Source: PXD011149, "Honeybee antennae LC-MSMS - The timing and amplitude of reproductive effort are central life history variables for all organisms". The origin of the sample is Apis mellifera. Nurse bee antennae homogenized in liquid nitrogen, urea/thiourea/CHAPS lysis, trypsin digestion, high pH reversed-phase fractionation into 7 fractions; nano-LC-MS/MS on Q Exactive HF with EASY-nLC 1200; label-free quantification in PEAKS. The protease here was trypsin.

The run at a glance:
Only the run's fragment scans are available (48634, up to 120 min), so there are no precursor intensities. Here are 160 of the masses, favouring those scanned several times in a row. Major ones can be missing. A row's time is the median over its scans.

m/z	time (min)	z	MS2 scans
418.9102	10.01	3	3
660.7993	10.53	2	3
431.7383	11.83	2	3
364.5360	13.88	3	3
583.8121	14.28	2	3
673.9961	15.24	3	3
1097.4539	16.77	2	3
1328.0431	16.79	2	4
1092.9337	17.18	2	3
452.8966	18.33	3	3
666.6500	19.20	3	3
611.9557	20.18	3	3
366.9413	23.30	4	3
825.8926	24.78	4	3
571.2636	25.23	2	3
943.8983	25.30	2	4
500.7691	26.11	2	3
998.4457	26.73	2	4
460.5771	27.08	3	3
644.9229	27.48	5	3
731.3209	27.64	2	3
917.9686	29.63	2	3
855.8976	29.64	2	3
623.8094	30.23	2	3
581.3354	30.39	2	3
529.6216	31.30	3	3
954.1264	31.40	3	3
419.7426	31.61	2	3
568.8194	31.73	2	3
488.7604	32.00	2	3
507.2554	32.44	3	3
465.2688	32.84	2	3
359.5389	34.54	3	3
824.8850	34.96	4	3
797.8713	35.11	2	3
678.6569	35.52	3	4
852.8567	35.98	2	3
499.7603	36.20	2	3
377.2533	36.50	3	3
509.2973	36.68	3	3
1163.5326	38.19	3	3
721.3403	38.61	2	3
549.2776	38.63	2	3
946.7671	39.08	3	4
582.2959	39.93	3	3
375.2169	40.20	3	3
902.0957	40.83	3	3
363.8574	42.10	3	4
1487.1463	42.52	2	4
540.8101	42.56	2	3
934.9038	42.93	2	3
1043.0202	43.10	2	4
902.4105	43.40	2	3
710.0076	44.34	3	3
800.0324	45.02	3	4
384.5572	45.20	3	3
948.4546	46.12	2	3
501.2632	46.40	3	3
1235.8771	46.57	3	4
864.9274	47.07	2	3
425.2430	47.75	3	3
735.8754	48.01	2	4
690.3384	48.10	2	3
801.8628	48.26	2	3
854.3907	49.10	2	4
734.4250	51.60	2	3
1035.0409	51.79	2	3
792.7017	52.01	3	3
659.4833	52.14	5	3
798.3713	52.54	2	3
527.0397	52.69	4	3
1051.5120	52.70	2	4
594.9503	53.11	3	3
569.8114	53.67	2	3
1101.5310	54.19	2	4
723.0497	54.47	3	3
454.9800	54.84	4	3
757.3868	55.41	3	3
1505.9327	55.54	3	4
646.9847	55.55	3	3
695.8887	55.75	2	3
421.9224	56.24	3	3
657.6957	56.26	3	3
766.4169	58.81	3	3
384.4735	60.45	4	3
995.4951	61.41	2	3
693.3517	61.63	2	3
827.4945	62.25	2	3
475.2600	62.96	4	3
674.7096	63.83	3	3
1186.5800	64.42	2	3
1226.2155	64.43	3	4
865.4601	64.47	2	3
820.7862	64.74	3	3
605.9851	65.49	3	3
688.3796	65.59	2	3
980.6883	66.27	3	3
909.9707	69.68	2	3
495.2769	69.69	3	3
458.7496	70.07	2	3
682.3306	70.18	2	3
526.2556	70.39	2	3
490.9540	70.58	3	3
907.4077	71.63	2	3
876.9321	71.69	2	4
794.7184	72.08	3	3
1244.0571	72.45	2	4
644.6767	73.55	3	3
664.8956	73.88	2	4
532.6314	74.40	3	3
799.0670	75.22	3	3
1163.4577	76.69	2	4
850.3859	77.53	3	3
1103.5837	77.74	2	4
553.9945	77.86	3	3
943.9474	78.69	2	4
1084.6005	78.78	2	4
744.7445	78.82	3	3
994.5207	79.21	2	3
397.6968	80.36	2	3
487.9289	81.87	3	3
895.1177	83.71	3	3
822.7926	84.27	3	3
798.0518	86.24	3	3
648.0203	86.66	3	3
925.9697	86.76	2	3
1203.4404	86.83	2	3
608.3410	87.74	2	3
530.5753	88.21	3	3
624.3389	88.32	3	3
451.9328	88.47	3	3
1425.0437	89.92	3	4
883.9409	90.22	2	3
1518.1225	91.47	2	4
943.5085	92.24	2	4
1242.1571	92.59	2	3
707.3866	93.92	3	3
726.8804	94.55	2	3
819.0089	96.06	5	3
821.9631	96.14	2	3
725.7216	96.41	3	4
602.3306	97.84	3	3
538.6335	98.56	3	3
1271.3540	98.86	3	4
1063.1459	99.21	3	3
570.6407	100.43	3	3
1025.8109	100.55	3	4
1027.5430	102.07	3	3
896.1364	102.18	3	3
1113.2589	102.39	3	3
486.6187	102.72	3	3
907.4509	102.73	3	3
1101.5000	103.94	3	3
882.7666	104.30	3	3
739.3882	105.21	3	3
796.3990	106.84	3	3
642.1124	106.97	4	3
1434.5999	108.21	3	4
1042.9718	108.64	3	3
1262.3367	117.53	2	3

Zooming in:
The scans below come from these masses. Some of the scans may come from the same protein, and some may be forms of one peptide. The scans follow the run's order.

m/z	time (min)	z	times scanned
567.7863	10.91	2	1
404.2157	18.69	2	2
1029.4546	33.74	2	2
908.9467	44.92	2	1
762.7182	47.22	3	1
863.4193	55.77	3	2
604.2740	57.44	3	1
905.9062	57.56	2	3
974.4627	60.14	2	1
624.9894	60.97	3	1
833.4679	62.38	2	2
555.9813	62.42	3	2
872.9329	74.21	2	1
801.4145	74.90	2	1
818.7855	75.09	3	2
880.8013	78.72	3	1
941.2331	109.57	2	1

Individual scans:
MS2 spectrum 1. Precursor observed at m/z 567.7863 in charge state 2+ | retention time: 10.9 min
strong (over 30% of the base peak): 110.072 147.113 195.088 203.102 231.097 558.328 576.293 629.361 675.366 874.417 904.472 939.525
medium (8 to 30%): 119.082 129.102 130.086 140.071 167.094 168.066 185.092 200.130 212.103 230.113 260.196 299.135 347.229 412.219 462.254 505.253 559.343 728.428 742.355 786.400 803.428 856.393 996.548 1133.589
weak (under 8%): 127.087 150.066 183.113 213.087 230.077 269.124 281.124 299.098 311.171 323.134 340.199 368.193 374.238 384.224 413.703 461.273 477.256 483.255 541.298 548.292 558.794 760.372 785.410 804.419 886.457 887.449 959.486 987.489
Identified fragments: {"129.102": "y1-H2O", "130.086": "y1-NH3", "147.113": "y1", "203.102": "a2", "212.103": "internal-TQ-H2O", "213.087": "b2-H2O", "230.077": "internal-ND", "230.113": "internal-TQ", "231.097": "b2", "260.196": "y2", "347.229": "y3", "462.254": "y4", "576.293": "y5", "675.366": "y6", "785.410": "y7-H2O", "786.400": "y7-NH3", "803.428": "y7", "886.457": "y8-H2O", "887.449": "y8-NH3", "904.472": "y8"}
Possible sequences:
1) TETQVNDSLK 99%
From: FABP-like protein (FABP, A0A8U0WQA3)
Likely interfering peptide: HGPNVAPSNLK/2 at m/z 567.31, with b2 195.088, y3 374.238, y4 461.273, b5 505.253, y5 558.328, y6 629.361, y7 728.428, b8 760.372, b9 874.417, y9 939.525, y10 996.548

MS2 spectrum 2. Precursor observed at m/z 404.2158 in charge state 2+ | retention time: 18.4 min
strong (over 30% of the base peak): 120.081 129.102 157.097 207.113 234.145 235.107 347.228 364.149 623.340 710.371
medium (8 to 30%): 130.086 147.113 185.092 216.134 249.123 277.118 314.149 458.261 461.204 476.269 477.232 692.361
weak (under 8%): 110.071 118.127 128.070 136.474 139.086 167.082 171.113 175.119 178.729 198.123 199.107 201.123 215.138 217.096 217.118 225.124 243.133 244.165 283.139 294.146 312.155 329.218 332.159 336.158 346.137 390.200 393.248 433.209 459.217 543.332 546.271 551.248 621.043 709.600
Identified fragments: {"120.081": "imm(F)", "129.102": "y1-H2O", "130.086": "y1-NH3", "147.113": "y1", "157.097": "a2", "167.082": "b2-H2O", "185.092": "b2", "201.123": "internal-LS", "207.113": "internal-SF-CO", "215.138": "internal-EL-CO", "216.134": "y2-H2O", "217.096": "internal-SF-H2O", "217.118": "y2-NH3", "225.124": "internal-EL-H2O", "234.145": "y2", "235.107": "internal-SF", "243.133": "internal-EL", "249.123": "internal-FE-CO", "277.118": "internal-FE", "314.149": "b3-H2O", "329.218": "y3-H2O", "332.159": "b3", "346.137": "internal-SFE-H2O", "347.228": "y3", "364.149": "internal-SFE", "390.200": "internal-FEL", "433.209": "a4", "458.261": "y4-H2O", "461.204": "b4", "476.269": "y4", "477.232": "internal-SFEL", "623.340": "y5", "692.361": "y6-H2O", "710.371": "y6"}
Possible sequences:
1) PSFELSK 99%
From: FABP-like protein (FABP, A0A8U0WQA3)

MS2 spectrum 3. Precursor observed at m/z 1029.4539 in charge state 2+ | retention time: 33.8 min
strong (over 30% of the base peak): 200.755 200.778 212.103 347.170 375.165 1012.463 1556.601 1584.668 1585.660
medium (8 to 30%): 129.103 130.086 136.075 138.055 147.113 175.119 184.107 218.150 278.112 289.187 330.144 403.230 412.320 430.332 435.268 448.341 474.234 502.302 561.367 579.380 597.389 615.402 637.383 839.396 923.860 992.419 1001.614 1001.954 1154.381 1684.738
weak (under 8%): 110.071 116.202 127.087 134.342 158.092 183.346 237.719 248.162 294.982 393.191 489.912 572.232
Identified fragments: no ion series assigned
Possible sequences: unknown

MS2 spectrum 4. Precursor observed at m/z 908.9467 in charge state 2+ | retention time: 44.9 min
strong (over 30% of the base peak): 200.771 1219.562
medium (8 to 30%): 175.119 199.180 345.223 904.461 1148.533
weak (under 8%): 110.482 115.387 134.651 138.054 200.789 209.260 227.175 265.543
Identified fragments: {"175.119": "y1", "199.180": "a2", "227.175": "b2", "345.223": "y3", "904.461": "y8", "1148.533": "y10", "1219.562": "y11"}
Possible sequences:
1) ILENQAEDTLETDVAR 90%
From: Titin homolog (LOC725936, A0A7M7MKV6)

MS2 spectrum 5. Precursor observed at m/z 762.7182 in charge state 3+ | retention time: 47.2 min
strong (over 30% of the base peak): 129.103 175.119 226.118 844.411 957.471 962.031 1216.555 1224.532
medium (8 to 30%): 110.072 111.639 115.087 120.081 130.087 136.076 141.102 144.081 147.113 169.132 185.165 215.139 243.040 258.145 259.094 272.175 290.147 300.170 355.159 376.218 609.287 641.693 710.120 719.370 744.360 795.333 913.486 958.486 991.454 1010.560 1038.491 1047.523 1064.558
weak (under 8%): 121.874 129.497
Identified fragments: {"129.103": "y1-H2O", "130.087": "y1-NH3", "147.113": "y1", "258.145": "y2-NH3", "355.159": "internal-PQE", "376.218": "y3", "844.411": "b7", "957.471": "b8", "991.454": "y8", "1216.555": "y10"}
Possible sequences:
1) TKEENLEILPQEDEELTQK 90%
From: Titin homolog (LOC725936, A0A7M7MKV6)

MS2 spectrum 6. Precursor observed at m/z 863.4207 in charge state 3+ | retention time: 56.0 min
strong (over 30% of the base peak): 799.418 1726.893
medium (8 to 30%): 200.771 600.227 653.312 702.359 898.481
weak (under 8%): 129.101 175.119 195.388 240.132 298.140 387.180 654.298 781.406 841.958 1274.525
Identified fragments: {"129.101": "y1-H2O", "240.132": "b2-H2O", "653.312": "internal-PPETLD", "702.359": "y6", "781.406": "y7-H2O", "799.418": "y7", "841.958": "y16^2", "898.481": "y8", "1274.525": "b12-H2O"}
Possible sequences:
1) EKEESTDSAVESVAEVVPPETLDK 60%
From: Large ribosomal subunit protein mL45 (552656, A0A7M7R906), if the peptide is right

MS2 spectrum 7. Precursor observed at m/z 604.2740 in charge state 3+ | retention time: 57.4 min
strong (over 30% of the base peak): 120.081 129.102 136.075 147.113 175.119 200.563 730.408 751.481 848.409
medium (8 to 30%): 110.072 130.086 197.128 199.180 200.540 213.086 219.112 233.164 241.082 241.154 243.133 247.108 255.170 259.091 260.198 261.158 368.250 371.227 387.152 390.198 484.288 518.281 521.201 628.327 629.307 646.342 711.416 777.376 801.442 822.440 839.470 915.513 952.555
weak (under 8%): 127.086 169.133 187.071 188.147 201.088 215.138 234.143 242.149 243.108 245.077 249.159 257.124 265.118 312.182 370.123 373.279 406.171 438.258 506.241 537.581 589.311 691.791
Identified fragments: {"120.081": "imm(F)", "129.102": "y1-H2O", "130.086": "y1-NH3", "147.113": "y1", "233.164": "a2", "260.198": "y2", "261.158": "b2", "371.227": "y3-H2O", "387.152": "internal-QEE", "390.198": "b3", "518.281": "y4", "628.327": "y5-H2O", "629.307": "y5-NH3", "646.342": "y5", "777.376": "y6", "848.409": "y7"}
Possible sequences:
1) FLEEEDAEAMQEELK 99%
From: Troponin C type IIa isoform X1 (TpnCIIa, A0A7M7MQP9)

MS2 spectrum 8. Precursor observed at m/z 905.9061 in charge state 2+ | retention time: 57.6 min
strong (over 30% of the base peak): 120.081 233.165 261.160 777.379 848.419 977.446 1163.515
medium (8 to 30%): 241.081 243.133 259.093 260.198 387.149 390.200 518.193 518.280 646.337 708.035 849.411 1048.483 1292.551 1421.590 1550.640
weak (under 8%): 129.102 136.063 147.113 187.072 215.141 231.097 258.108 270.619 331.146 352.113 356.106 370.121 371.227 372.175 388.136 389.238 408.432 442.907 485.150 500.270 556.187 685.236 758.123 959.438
The same neutral mass as scan 7, in a different charge state and at about the same time. Recurring here: scan 7's b2, b3, y1, y2, y4, y5, y6 and y7.
Identified fragments: {"120.081": "imm(F)", "129.102": "y1-H2O", "147.113": "y1", "187.072": "internal-DA", "231.097": "internal-EE-CO", "233.165": "a2", "241.081": "internal-EE-H2O", "243.133": "internal-LE", "258.108": "internal-QE", "259.093": "internal-EE", "260.198": "y2", "261.160": "b2", "371.227": "y3-H2O", "372.175": "internal-LEE", "387.149": "internal-QEE", "389.238": "y3", "390.200": "b3", "500.270": "y4-H2O", "518.280": "y4", "646.337": "y5", "777.379": "y6", "848.419": "y7", "959.438": "y8-H2O", "977.446": "y8", "1048.483": "y9", "1163.515": "y10", "1292.551": "y11", "1421.590": "y12", "1550.640": "y13"}
Possible sequences:
1) FLEEEDAEAMQEELK 99%
From: Troponin C type IIa isoform X1 (TpnCIIa, A0A7M7MQP9)

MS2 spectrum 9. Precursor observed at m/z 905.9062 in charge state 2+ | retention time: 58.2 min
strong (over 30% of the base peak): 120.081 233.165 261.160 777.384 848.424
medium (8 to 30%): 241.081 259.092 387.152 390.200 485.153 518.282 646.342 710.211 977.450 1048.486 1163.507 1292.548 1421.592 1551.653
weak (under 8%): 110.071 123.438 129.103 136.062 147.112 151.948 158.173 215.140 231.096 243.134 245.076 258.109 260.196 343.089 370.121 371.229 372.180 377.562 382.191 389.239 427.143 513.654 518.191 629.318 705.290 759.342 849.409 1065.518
The same precursor as scan 8. The peaks in common include scan 8's y5, y6, y7, y8, y9, y10, y11 and y12.
Identified fragments: {"120.081": "imm(F)", "129.103": "y1-H2O", "147.112": "y1", "215.140": "internal-LE-CO", "231.096": "internal-EE-CO", "233.165": "a2", "241.081": "internal-EE-H2O", "243.134": "internal-LE", "245.076": "internal-ED", "258.109": "internal-QE", "259.092": "internal-EE", "260.196": "y2", "261.160": "b2", "371.229": "y3-H2O", "387.152": "internal-QEE", "389.239": "y3", "390.200": "b3", "518.191": "internal-MQEE", "518.282": "y4", "629.318": "y5-NH3", "646.342": "y5", "777.384": "y6", "848.424": "y7", "977.450": "y8", "1048.486": "y9", "1163.507": "y10", "1292.548": "y11", "1421.592": "y12"}
Possible sequences:
1) FLEEEDAEAMQEELK 99%
From: Troponin C type IIa isoform X1 (TpnCIIa, A0A7M7MQP9)

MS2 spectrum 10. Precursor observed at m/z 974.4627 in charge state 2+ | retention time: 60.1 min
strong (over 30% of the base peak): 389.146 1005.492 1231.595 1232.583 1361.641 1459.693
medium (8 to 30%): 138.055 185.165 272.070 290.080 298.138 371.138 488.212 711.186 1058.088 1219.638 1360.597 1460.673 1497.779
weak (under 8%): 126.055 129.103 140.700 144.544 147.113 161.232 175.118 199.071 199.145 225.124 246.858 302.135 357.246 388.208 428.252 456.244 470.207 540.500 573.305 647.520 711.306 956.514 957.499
Identified fragments: {"175.118": "y1", "272.070": "b2-H2O", "290.080": "b2", "371.138": "b3-H2O", "389.146": "b3", "470.207": "b4-H2O", "488.212": "b4", "1005.492": "y9", "1231.595": "y11", "1459.693": "y13"}
Possible sequences:
1) EC(+57.02)VVVEPEPGIAEEFSR as its M+1 isotope 90%
From: Titin homolog (LOC725936, A0A7M7MKV6)

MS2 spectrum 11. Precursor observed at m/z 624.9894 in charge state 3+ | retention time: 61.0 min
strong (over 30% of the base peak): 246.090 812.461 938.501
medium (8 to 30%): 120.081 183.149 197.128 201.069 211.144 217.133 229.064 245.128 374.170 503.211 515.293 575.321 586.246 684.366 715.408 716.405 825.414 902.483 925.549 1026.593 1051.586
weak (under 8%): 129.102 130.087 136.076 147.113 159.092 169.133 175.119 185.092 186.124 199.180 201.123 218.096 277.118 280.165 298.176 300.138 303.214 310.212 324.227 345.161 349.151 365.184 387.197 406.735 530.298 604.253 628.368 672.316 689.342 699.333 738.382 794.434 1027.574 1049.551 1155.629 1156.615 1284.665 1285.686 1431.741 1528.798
Identified fragments: {"120.081": "imm(F)", "129.102": "y1-H2O", "130.087": "y1-NH3", "147.113": "y1", "169.133": "internal-VP-CO", "183.149": "internal-LP-CO", "185.092": "internal-PS", "197.128": "internal-VP", "201.123": "internal-SL", "211.144": "internal-LP", "217.133": "internal-PF-CO", "218.096": "a2", "229.064": "b2-NH3", "245.128": "internal-PF", "246.090": "b2", "277.118": "internal-FE", "280.165": "internal-LPS-H2O", "298.176": "internal-LPS", "303.214": "y2", "345.161": "b3", "374.170": "internal-PFE", "406.735": "y7^2", "503.211": "internal-PFEE", "515.293": "y4", "715.408": "y6", "812.461": "y7", "925.549": "y8", "1026.593": "y9", "1155.629": "y10", "1284.665": "y11", "1431.741": "y12", "1528.798": "y13"}
Possible sequences:
1) MNVPFEETLPSLPDRK 99%
From: FABP-like protein (FABP, A0A8U0WQA3)

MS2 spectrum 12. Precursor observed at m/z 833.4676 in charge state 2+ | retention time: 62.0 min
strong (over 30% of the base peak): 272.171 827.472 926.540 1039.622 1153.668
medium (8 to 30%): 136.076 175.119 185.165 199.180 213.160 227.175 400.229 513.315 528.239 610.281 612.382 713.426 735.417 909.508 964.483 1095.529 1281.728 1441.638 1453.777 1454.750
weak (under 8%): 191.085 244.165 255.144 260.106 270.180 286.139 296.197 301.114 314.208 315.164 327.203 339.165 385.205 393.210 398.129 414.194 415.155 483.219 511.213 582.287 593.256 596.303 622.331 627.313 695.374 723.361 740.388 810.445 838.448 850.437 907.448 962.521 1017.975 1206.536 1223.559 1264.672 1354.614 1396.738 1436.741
Identified fragments: {"175.119": "y1", "185.165": "a2", "213.160": "b2", "255.144": "y2-NH3", "270.180": "b3", "272.171": "y2", "286.139": "internal-LGD", "296.197": "internal-TVL-H2O", "301.114": "internal-GDQ", "314.208": "internal-TVL", "315.164": "internal-VNT", "327.203": "internal-NLV", "385.205": "b4", "400.229": "y3", "414.194": "internal-LGDQ", "415.155": "internal-GDQN", "513.315": "y4", "610.281": "b6-NH3", "612.382": "y5", "627.313": "b6", "713.426": "y6", "723.361": "b7-NH3", "740.388": "b7", "810.445": "y7-NH3", "827.472": "y7", "909.508": "y8-NH3", "926.540": "y8", "1039.622": "y9", "1153.668": "y10", "1281.728": "y11", "1396.738": "y12", "1436.741": "y13-NH3", "1453.777": "y13"}
Possible sequences:
1) VLGDQNLVNTVLQPR 99%
From: FABP-like protein (FABP, A0A8U0WQA3)

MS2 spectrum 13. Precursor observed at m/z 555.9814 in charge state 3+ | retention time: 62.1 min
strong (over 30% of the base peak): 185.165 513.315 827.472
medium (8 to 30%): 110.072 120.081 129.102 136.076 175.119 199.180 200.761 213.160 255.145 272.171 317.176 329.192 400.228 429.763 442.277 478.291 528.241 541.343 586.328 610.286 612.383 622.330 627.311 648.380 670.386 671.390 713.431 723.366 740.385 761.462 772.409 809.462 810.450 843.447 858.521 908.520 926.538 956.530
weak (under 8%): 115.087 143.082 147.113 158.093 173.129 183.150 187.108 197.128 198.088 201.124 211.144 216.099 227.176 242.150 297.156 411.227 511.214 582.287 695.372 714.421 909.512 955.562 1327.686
The same neutral mass as scan 12, in a different charge state and at about the same time. Recurring here: scan 12's y1, y2, y3, y4, y5, y6, y7 and y8.
Identified fragments: {"158.093": "y1-NH3", "173.129": "internal-TV-CO", "175.119": "y1", "185.165": "a2", "198.088": "internal-NT-H2O", "201.124": "internal-TV", "213.160": "b2", "216.099": "internal-NT", "242.150": "internal-LQ", "255.145": "y2-NH3", "272.171": "y2", "400.228": "y3", "513.315": "y4", "610.286": "b6-NH3", "612.383": "y5", "627.311": "b6", "713.431": "y6", "723.366": "b7-NH3", "740.385": "b7", "809.462": "y7-H2O", "810.450": "y7-NH3", "827.472": "y7", "909.512": "y8-NH3", "926.538": "y8"}
Possible sequences:
1) VLGDQNLVNTVLQPR 99%
From: FABP-like protein (FABP, A0A8U0WQA3)

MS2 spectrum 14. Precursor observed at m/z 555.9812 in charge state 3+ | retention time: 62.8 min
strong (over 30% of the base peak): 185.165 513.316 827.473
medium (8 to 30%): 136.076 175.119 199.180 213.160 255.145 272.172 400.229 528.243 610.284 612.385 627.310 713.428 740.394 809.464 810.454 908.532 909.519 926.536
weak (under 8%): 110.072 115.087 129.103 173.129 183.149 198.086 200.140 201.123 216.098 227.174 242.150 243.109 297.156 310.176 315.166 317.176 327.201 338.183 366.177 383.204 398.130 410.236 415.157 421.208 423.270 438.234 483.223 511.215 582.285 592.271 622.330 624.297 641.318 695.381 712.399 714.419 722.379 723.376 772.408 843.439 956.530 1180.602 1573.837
The same precursor as scan 13. Recurring here: that scan's y1, y2, y3, y4, y5, y6, y7 and y8.
Identified fragments: {"173.129": "internal-TV-CO", "175.119": "y1", "185.165": "a2", "198.086": "internal-NT-H2O", "201.123": "internal-TV", "213.160": "b2", "216.098": "internal-NT", "242.150": "internal-LQ", "243.109": "internal-QN", "255.145": "y2-NH3", "272.172": "y2", "297.156": "internal-VNT-H2O", "315.166": "internal-VNT", "327.201": "internal-NLV", "383.204": "y3-NH3", "400.229": "y3", "415.157": "internal-GDQN", "513.316": "y4", "610.284": "b6-NH3", "612.385": "y5", "627.310": "b6", "712.399": "a7", "713.428": "y6", "722.379": "b7-H2O", "740.394": "b7", "809.464": "y7-H2O", "810.454": "y7-NH3", "827.473": "y7", "908.532": "y8-H2O", "909.519": "y8-NH3", "926.536": "y8"}
Possible sequences:
1) VLGDQNLVNTVLQPR 99%
From: FABP-like protein (FABP, A0A8U0WQA3)

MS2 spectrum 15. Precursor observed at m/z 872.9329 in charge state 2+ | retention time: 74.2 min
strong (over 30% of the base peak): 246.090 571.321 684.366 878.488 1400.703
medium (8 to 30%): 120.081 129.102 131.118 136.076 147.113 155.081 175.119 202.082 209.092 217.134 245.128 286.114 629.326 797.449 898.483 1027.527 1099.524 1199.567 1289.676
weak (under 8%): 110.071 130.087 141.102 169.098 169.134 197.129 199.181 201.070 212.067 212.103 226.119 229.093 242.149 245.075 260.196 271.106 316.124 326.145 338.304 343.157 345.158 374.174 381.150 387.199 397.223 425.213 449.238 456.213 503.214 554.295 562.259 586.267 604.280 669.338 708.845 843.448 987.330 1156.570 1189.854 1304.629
Compared with scan 11, the neutral mass is about 128.10 Da lighter. Shared peaks include that scan's b2 and b3. Shifted by that mass: scan 11's y2 to 175.119 (y1 here), y4 to 387.199 (y3 here), y7 to 684.366 (y6 here), y8 to 797.449 (y7 here), y11 to 1156.570 (y10 here).
Identified fragments: {"120.081": "imm(F)", "169.134": "internal-VP-CO", "175.119": "y1", "197.129": "internal-VP", "217.134": "internal-PF-CO", "245.128": "internal-PF", "246.090": "b2", "345.158": "b3", "387.199": "y3", "503.214": "internal-PFEE", "684.366": "y6", "797.449": "y7", "1156.570": "y10", "1400.703": "y12"}
Possible sequences:
1) MNVPFEETLPSLPDR 99%
From: FABP-like protein (FABP, A0A8U0WQA3)

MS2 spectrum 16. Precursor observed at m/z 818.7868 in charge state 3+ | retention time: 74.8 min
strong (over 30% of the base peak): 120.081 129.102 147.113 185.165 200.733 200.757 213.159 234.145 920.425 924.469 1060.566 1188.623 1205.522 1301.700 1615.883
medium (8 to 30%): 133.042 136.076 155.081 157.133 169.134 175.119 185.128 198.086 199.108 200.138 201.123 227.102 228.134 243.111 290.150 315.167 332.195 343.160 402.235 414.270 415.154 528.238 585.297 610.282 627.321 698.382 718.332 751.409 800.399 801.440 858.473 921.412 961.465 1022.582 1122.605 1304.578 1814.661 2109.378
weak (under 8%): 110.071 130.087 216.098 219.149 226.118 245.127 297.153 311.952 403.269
Relative to scan 13, the neutral mass is about 788.42 Da heavier. The peaks in common include scan 13's b2 and b6. Shifted by that mass: scan 13's y2 to 1060.566 (y9 here), y3 to 1188.623 (y10 here), y7 to 1615.883 (y14 here).
Identified fragments: {"120.081": "imm(F)", "129.102": "y1-H2O", "130.087": "y1-NH3", "147.113": "y1", "185.165": "a2", "198.086": "internal-NT-H2O", "200.138": "internal-NL-CO", "201.123": "internal-TV", "213.159": "b2", "216.098": "internal-NT", "226.118": "internal-QP", "228.134": "internal-NL", "234.145": "y2", "297.153": "internal-VNT-H2O", "315.167": "internal-VNT", "415.154": "internal-GDQN", "610.282": "b6-NH3", "627.321": "b6", "751.409": "y13^2", "1060.566": "y9", "1188.623": "y10", "1301.700": "y11", "1615.883": "y14"}
Possible sequences:
1) VLGDQNLVNTVLQPRPSFELSK 90%
From: FABP-like protein (FABP, A0A8U0WQA3)

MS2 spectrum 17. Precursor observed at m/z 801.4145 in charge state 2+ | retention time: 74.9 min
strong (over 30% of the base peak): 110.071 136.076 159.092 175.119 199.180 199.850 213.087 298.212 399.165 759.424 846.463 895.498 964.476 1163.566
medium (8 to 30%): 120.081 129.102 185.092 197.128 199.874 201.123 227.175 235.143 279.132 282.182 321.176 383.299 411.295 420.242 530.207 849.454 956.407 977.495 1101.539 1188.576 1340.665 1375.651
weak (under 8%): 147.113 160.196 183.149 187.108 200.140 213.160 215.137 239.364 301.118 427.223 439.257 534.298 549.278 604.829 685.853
Identified fragments: {"129.102": "y1-H2O", "147.113": "y1", "159.092": "imm(W)", "199.180": "a2", "227.175": "b2", "321.176": "y3", "399.165": "internal-PDW", "420.242": "y4", "439.257": "b4", "530.207": "internal-PDWM", "549.278": "y5", "759.424": "y7", "846.463": "y8", "977.495": "y9", "1163.566": "y10", "1375.651": "y12"}
Possible sequences:
1) IIPDWMSPIEVSSK 99%
From: Large ribosomal subunit protein mL45 (552656, A0A7M7R906)

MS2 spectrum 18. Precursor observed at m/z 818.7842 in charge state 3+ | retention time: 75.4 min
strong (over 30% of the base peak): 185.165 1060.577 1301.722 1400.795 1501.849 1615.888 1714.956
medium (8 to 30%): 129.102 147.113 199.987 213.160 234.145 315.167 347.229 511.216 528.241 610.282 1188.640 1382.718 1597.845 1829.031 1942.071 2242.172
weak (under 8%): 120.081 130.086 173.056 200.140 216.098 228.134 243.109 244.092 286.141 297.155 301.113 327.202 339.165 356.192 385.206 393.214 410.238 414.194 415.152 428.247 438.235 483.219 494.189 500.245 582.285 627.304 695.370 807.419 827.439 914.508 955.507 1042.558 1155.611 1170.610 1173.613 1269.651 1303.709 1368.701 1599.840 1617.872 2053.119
Same precursor as scan 16. Shared peaks include scan 16's b2, y1, y2, y9, y10, y11 and y14.
Identified fragments: {"120.081": "imm(F)", "129.102": "y1-H2O", "130.086": "y1-NH3", "147.113": "y1", "173.056": "internal-GD", "185.165": "a2", "200.140": "internal-NL-CO", "213.160": "b2", "216.098": "internal-NT", "228.134": "internal-NL", "234.145": "y2", "243.109": "internal-QN", "244.092": "internal-DQ", "286.141": "internal-LGD", "297.155": "internal-VNT-H2O", "301.113": "internal-GDQ", "315.167": "internal-VNT", "327.202": "internal-NLV", "347.229": "y3", "356.192": "internal-QNL", "385.206": "b4", "428.247": "internal-LVNT", "610.282": "b6-NH3", "627.304": "b6", "807.419": "y7", "914.508": "y16^2", "1042.558": "y9-H2O", "1060.577": "y9", "1170.610": "y10-H2O", "1188.640": "y10", "1301.722": "y11", "1400.795": "y12", "1501.849": "y13", "1597.845": "y14-H2O", "1615.888": "y14", "1714.956": "y15", "1942.071": "y17", "2053.119": "y18-NH3", "2242.172": "y20"}
Possible sequences:
1) VLGDQNLVNTVLQPRPSFELSK 99%
From: FABP-like protein (FABP, A0A8U0WQA3)

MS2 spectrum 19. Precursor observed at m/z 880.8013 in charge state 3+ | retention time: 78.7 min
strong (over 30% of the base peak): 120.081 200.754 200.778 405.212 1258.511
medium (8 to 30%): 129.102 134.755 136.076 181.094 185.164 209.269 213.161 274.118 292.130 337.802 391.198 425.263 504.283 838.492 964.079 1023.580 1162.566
Identified fragments: no ion series assigned
Possible sequences: unidentified

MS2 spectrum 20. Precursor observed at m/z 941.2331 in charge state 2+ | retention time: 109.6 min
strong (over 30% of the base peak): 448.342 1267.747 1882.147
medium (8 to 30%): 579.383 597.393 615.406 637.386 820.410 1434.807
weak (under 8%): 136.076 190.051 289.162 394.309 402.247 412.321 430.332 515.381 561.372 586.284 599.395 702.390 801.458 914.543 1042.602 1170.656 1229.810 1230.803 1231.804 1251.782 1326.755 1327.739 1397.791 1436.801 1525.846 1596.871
Identified fragments: no ion series assigned
Possible sequences: unassigned

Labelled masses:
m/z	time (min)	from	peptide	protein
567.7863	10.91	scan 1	TETQVNDSLK	FABP
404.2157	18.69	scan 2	PSFELSK	FABP
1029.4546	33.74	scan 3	no label	-
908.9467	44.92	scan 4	ILENQAEDTLETDVAR	Titin homolog (A0A7M7MKV6)
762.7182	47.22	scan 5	TKEENLEILPQEDEELTQK	Titin homolog (A0A7M7MKV6)
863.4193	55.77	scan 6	EKEESTDSAVESVAEVVPPETLDK (uncertain)	Large ribosomal subunit protein mL45 (A0A7M7R906), if the peptide is right
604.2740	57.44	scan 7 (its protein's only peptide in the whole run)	FLEEEDAEAMQEELK	TpnCIIa (rests on one peptide)
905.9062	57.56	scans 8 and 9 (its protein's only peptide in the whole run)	FLEEEDAEAMQEELK	TpnCIIa (rests on one peptide)
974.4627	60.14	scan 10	EC(+57.02)VVVEPEPGIAEEFSR as its M+1 isotope	Titin homolog (A0A7M7MKV6)
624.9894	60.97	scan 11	MNVPFEETLPSLPDRK	FABP
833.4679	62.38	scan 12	VLGDQNLVNTVLQPR	FABP
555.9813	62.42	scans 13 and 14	VLGDQNLVNTVLQPR	FABP
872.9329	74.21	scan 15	MNVPFEETLPSLPDR	FABP
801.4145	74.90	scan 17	IIPDWMSPIEVSSK	Large ribosomal subunit protein mL45 (A0A7M7R906)
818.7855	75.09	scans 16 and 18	VLGDQNLVNTVLQPRPSFELSK	FABP
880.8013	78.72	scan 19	no label	-
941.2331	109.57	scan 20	no label	-

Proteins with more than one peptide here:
- Scans 1, 2, 11, 12, 13, 14, 15, 16 and 18: 6 peptides of FABP-like protein (FABP, A0A8U0WQA3). These scans cover residues 22-43, 65-80 and 94-103 of its 135 residues.
- Scans 4, 5 and 10: 3 peptides of Titin homolog (LOC725936, A0A7M7MKV6). These scans cover residues 3681-3696, 4317-4335 and 6632-6648 of its 11090 residues.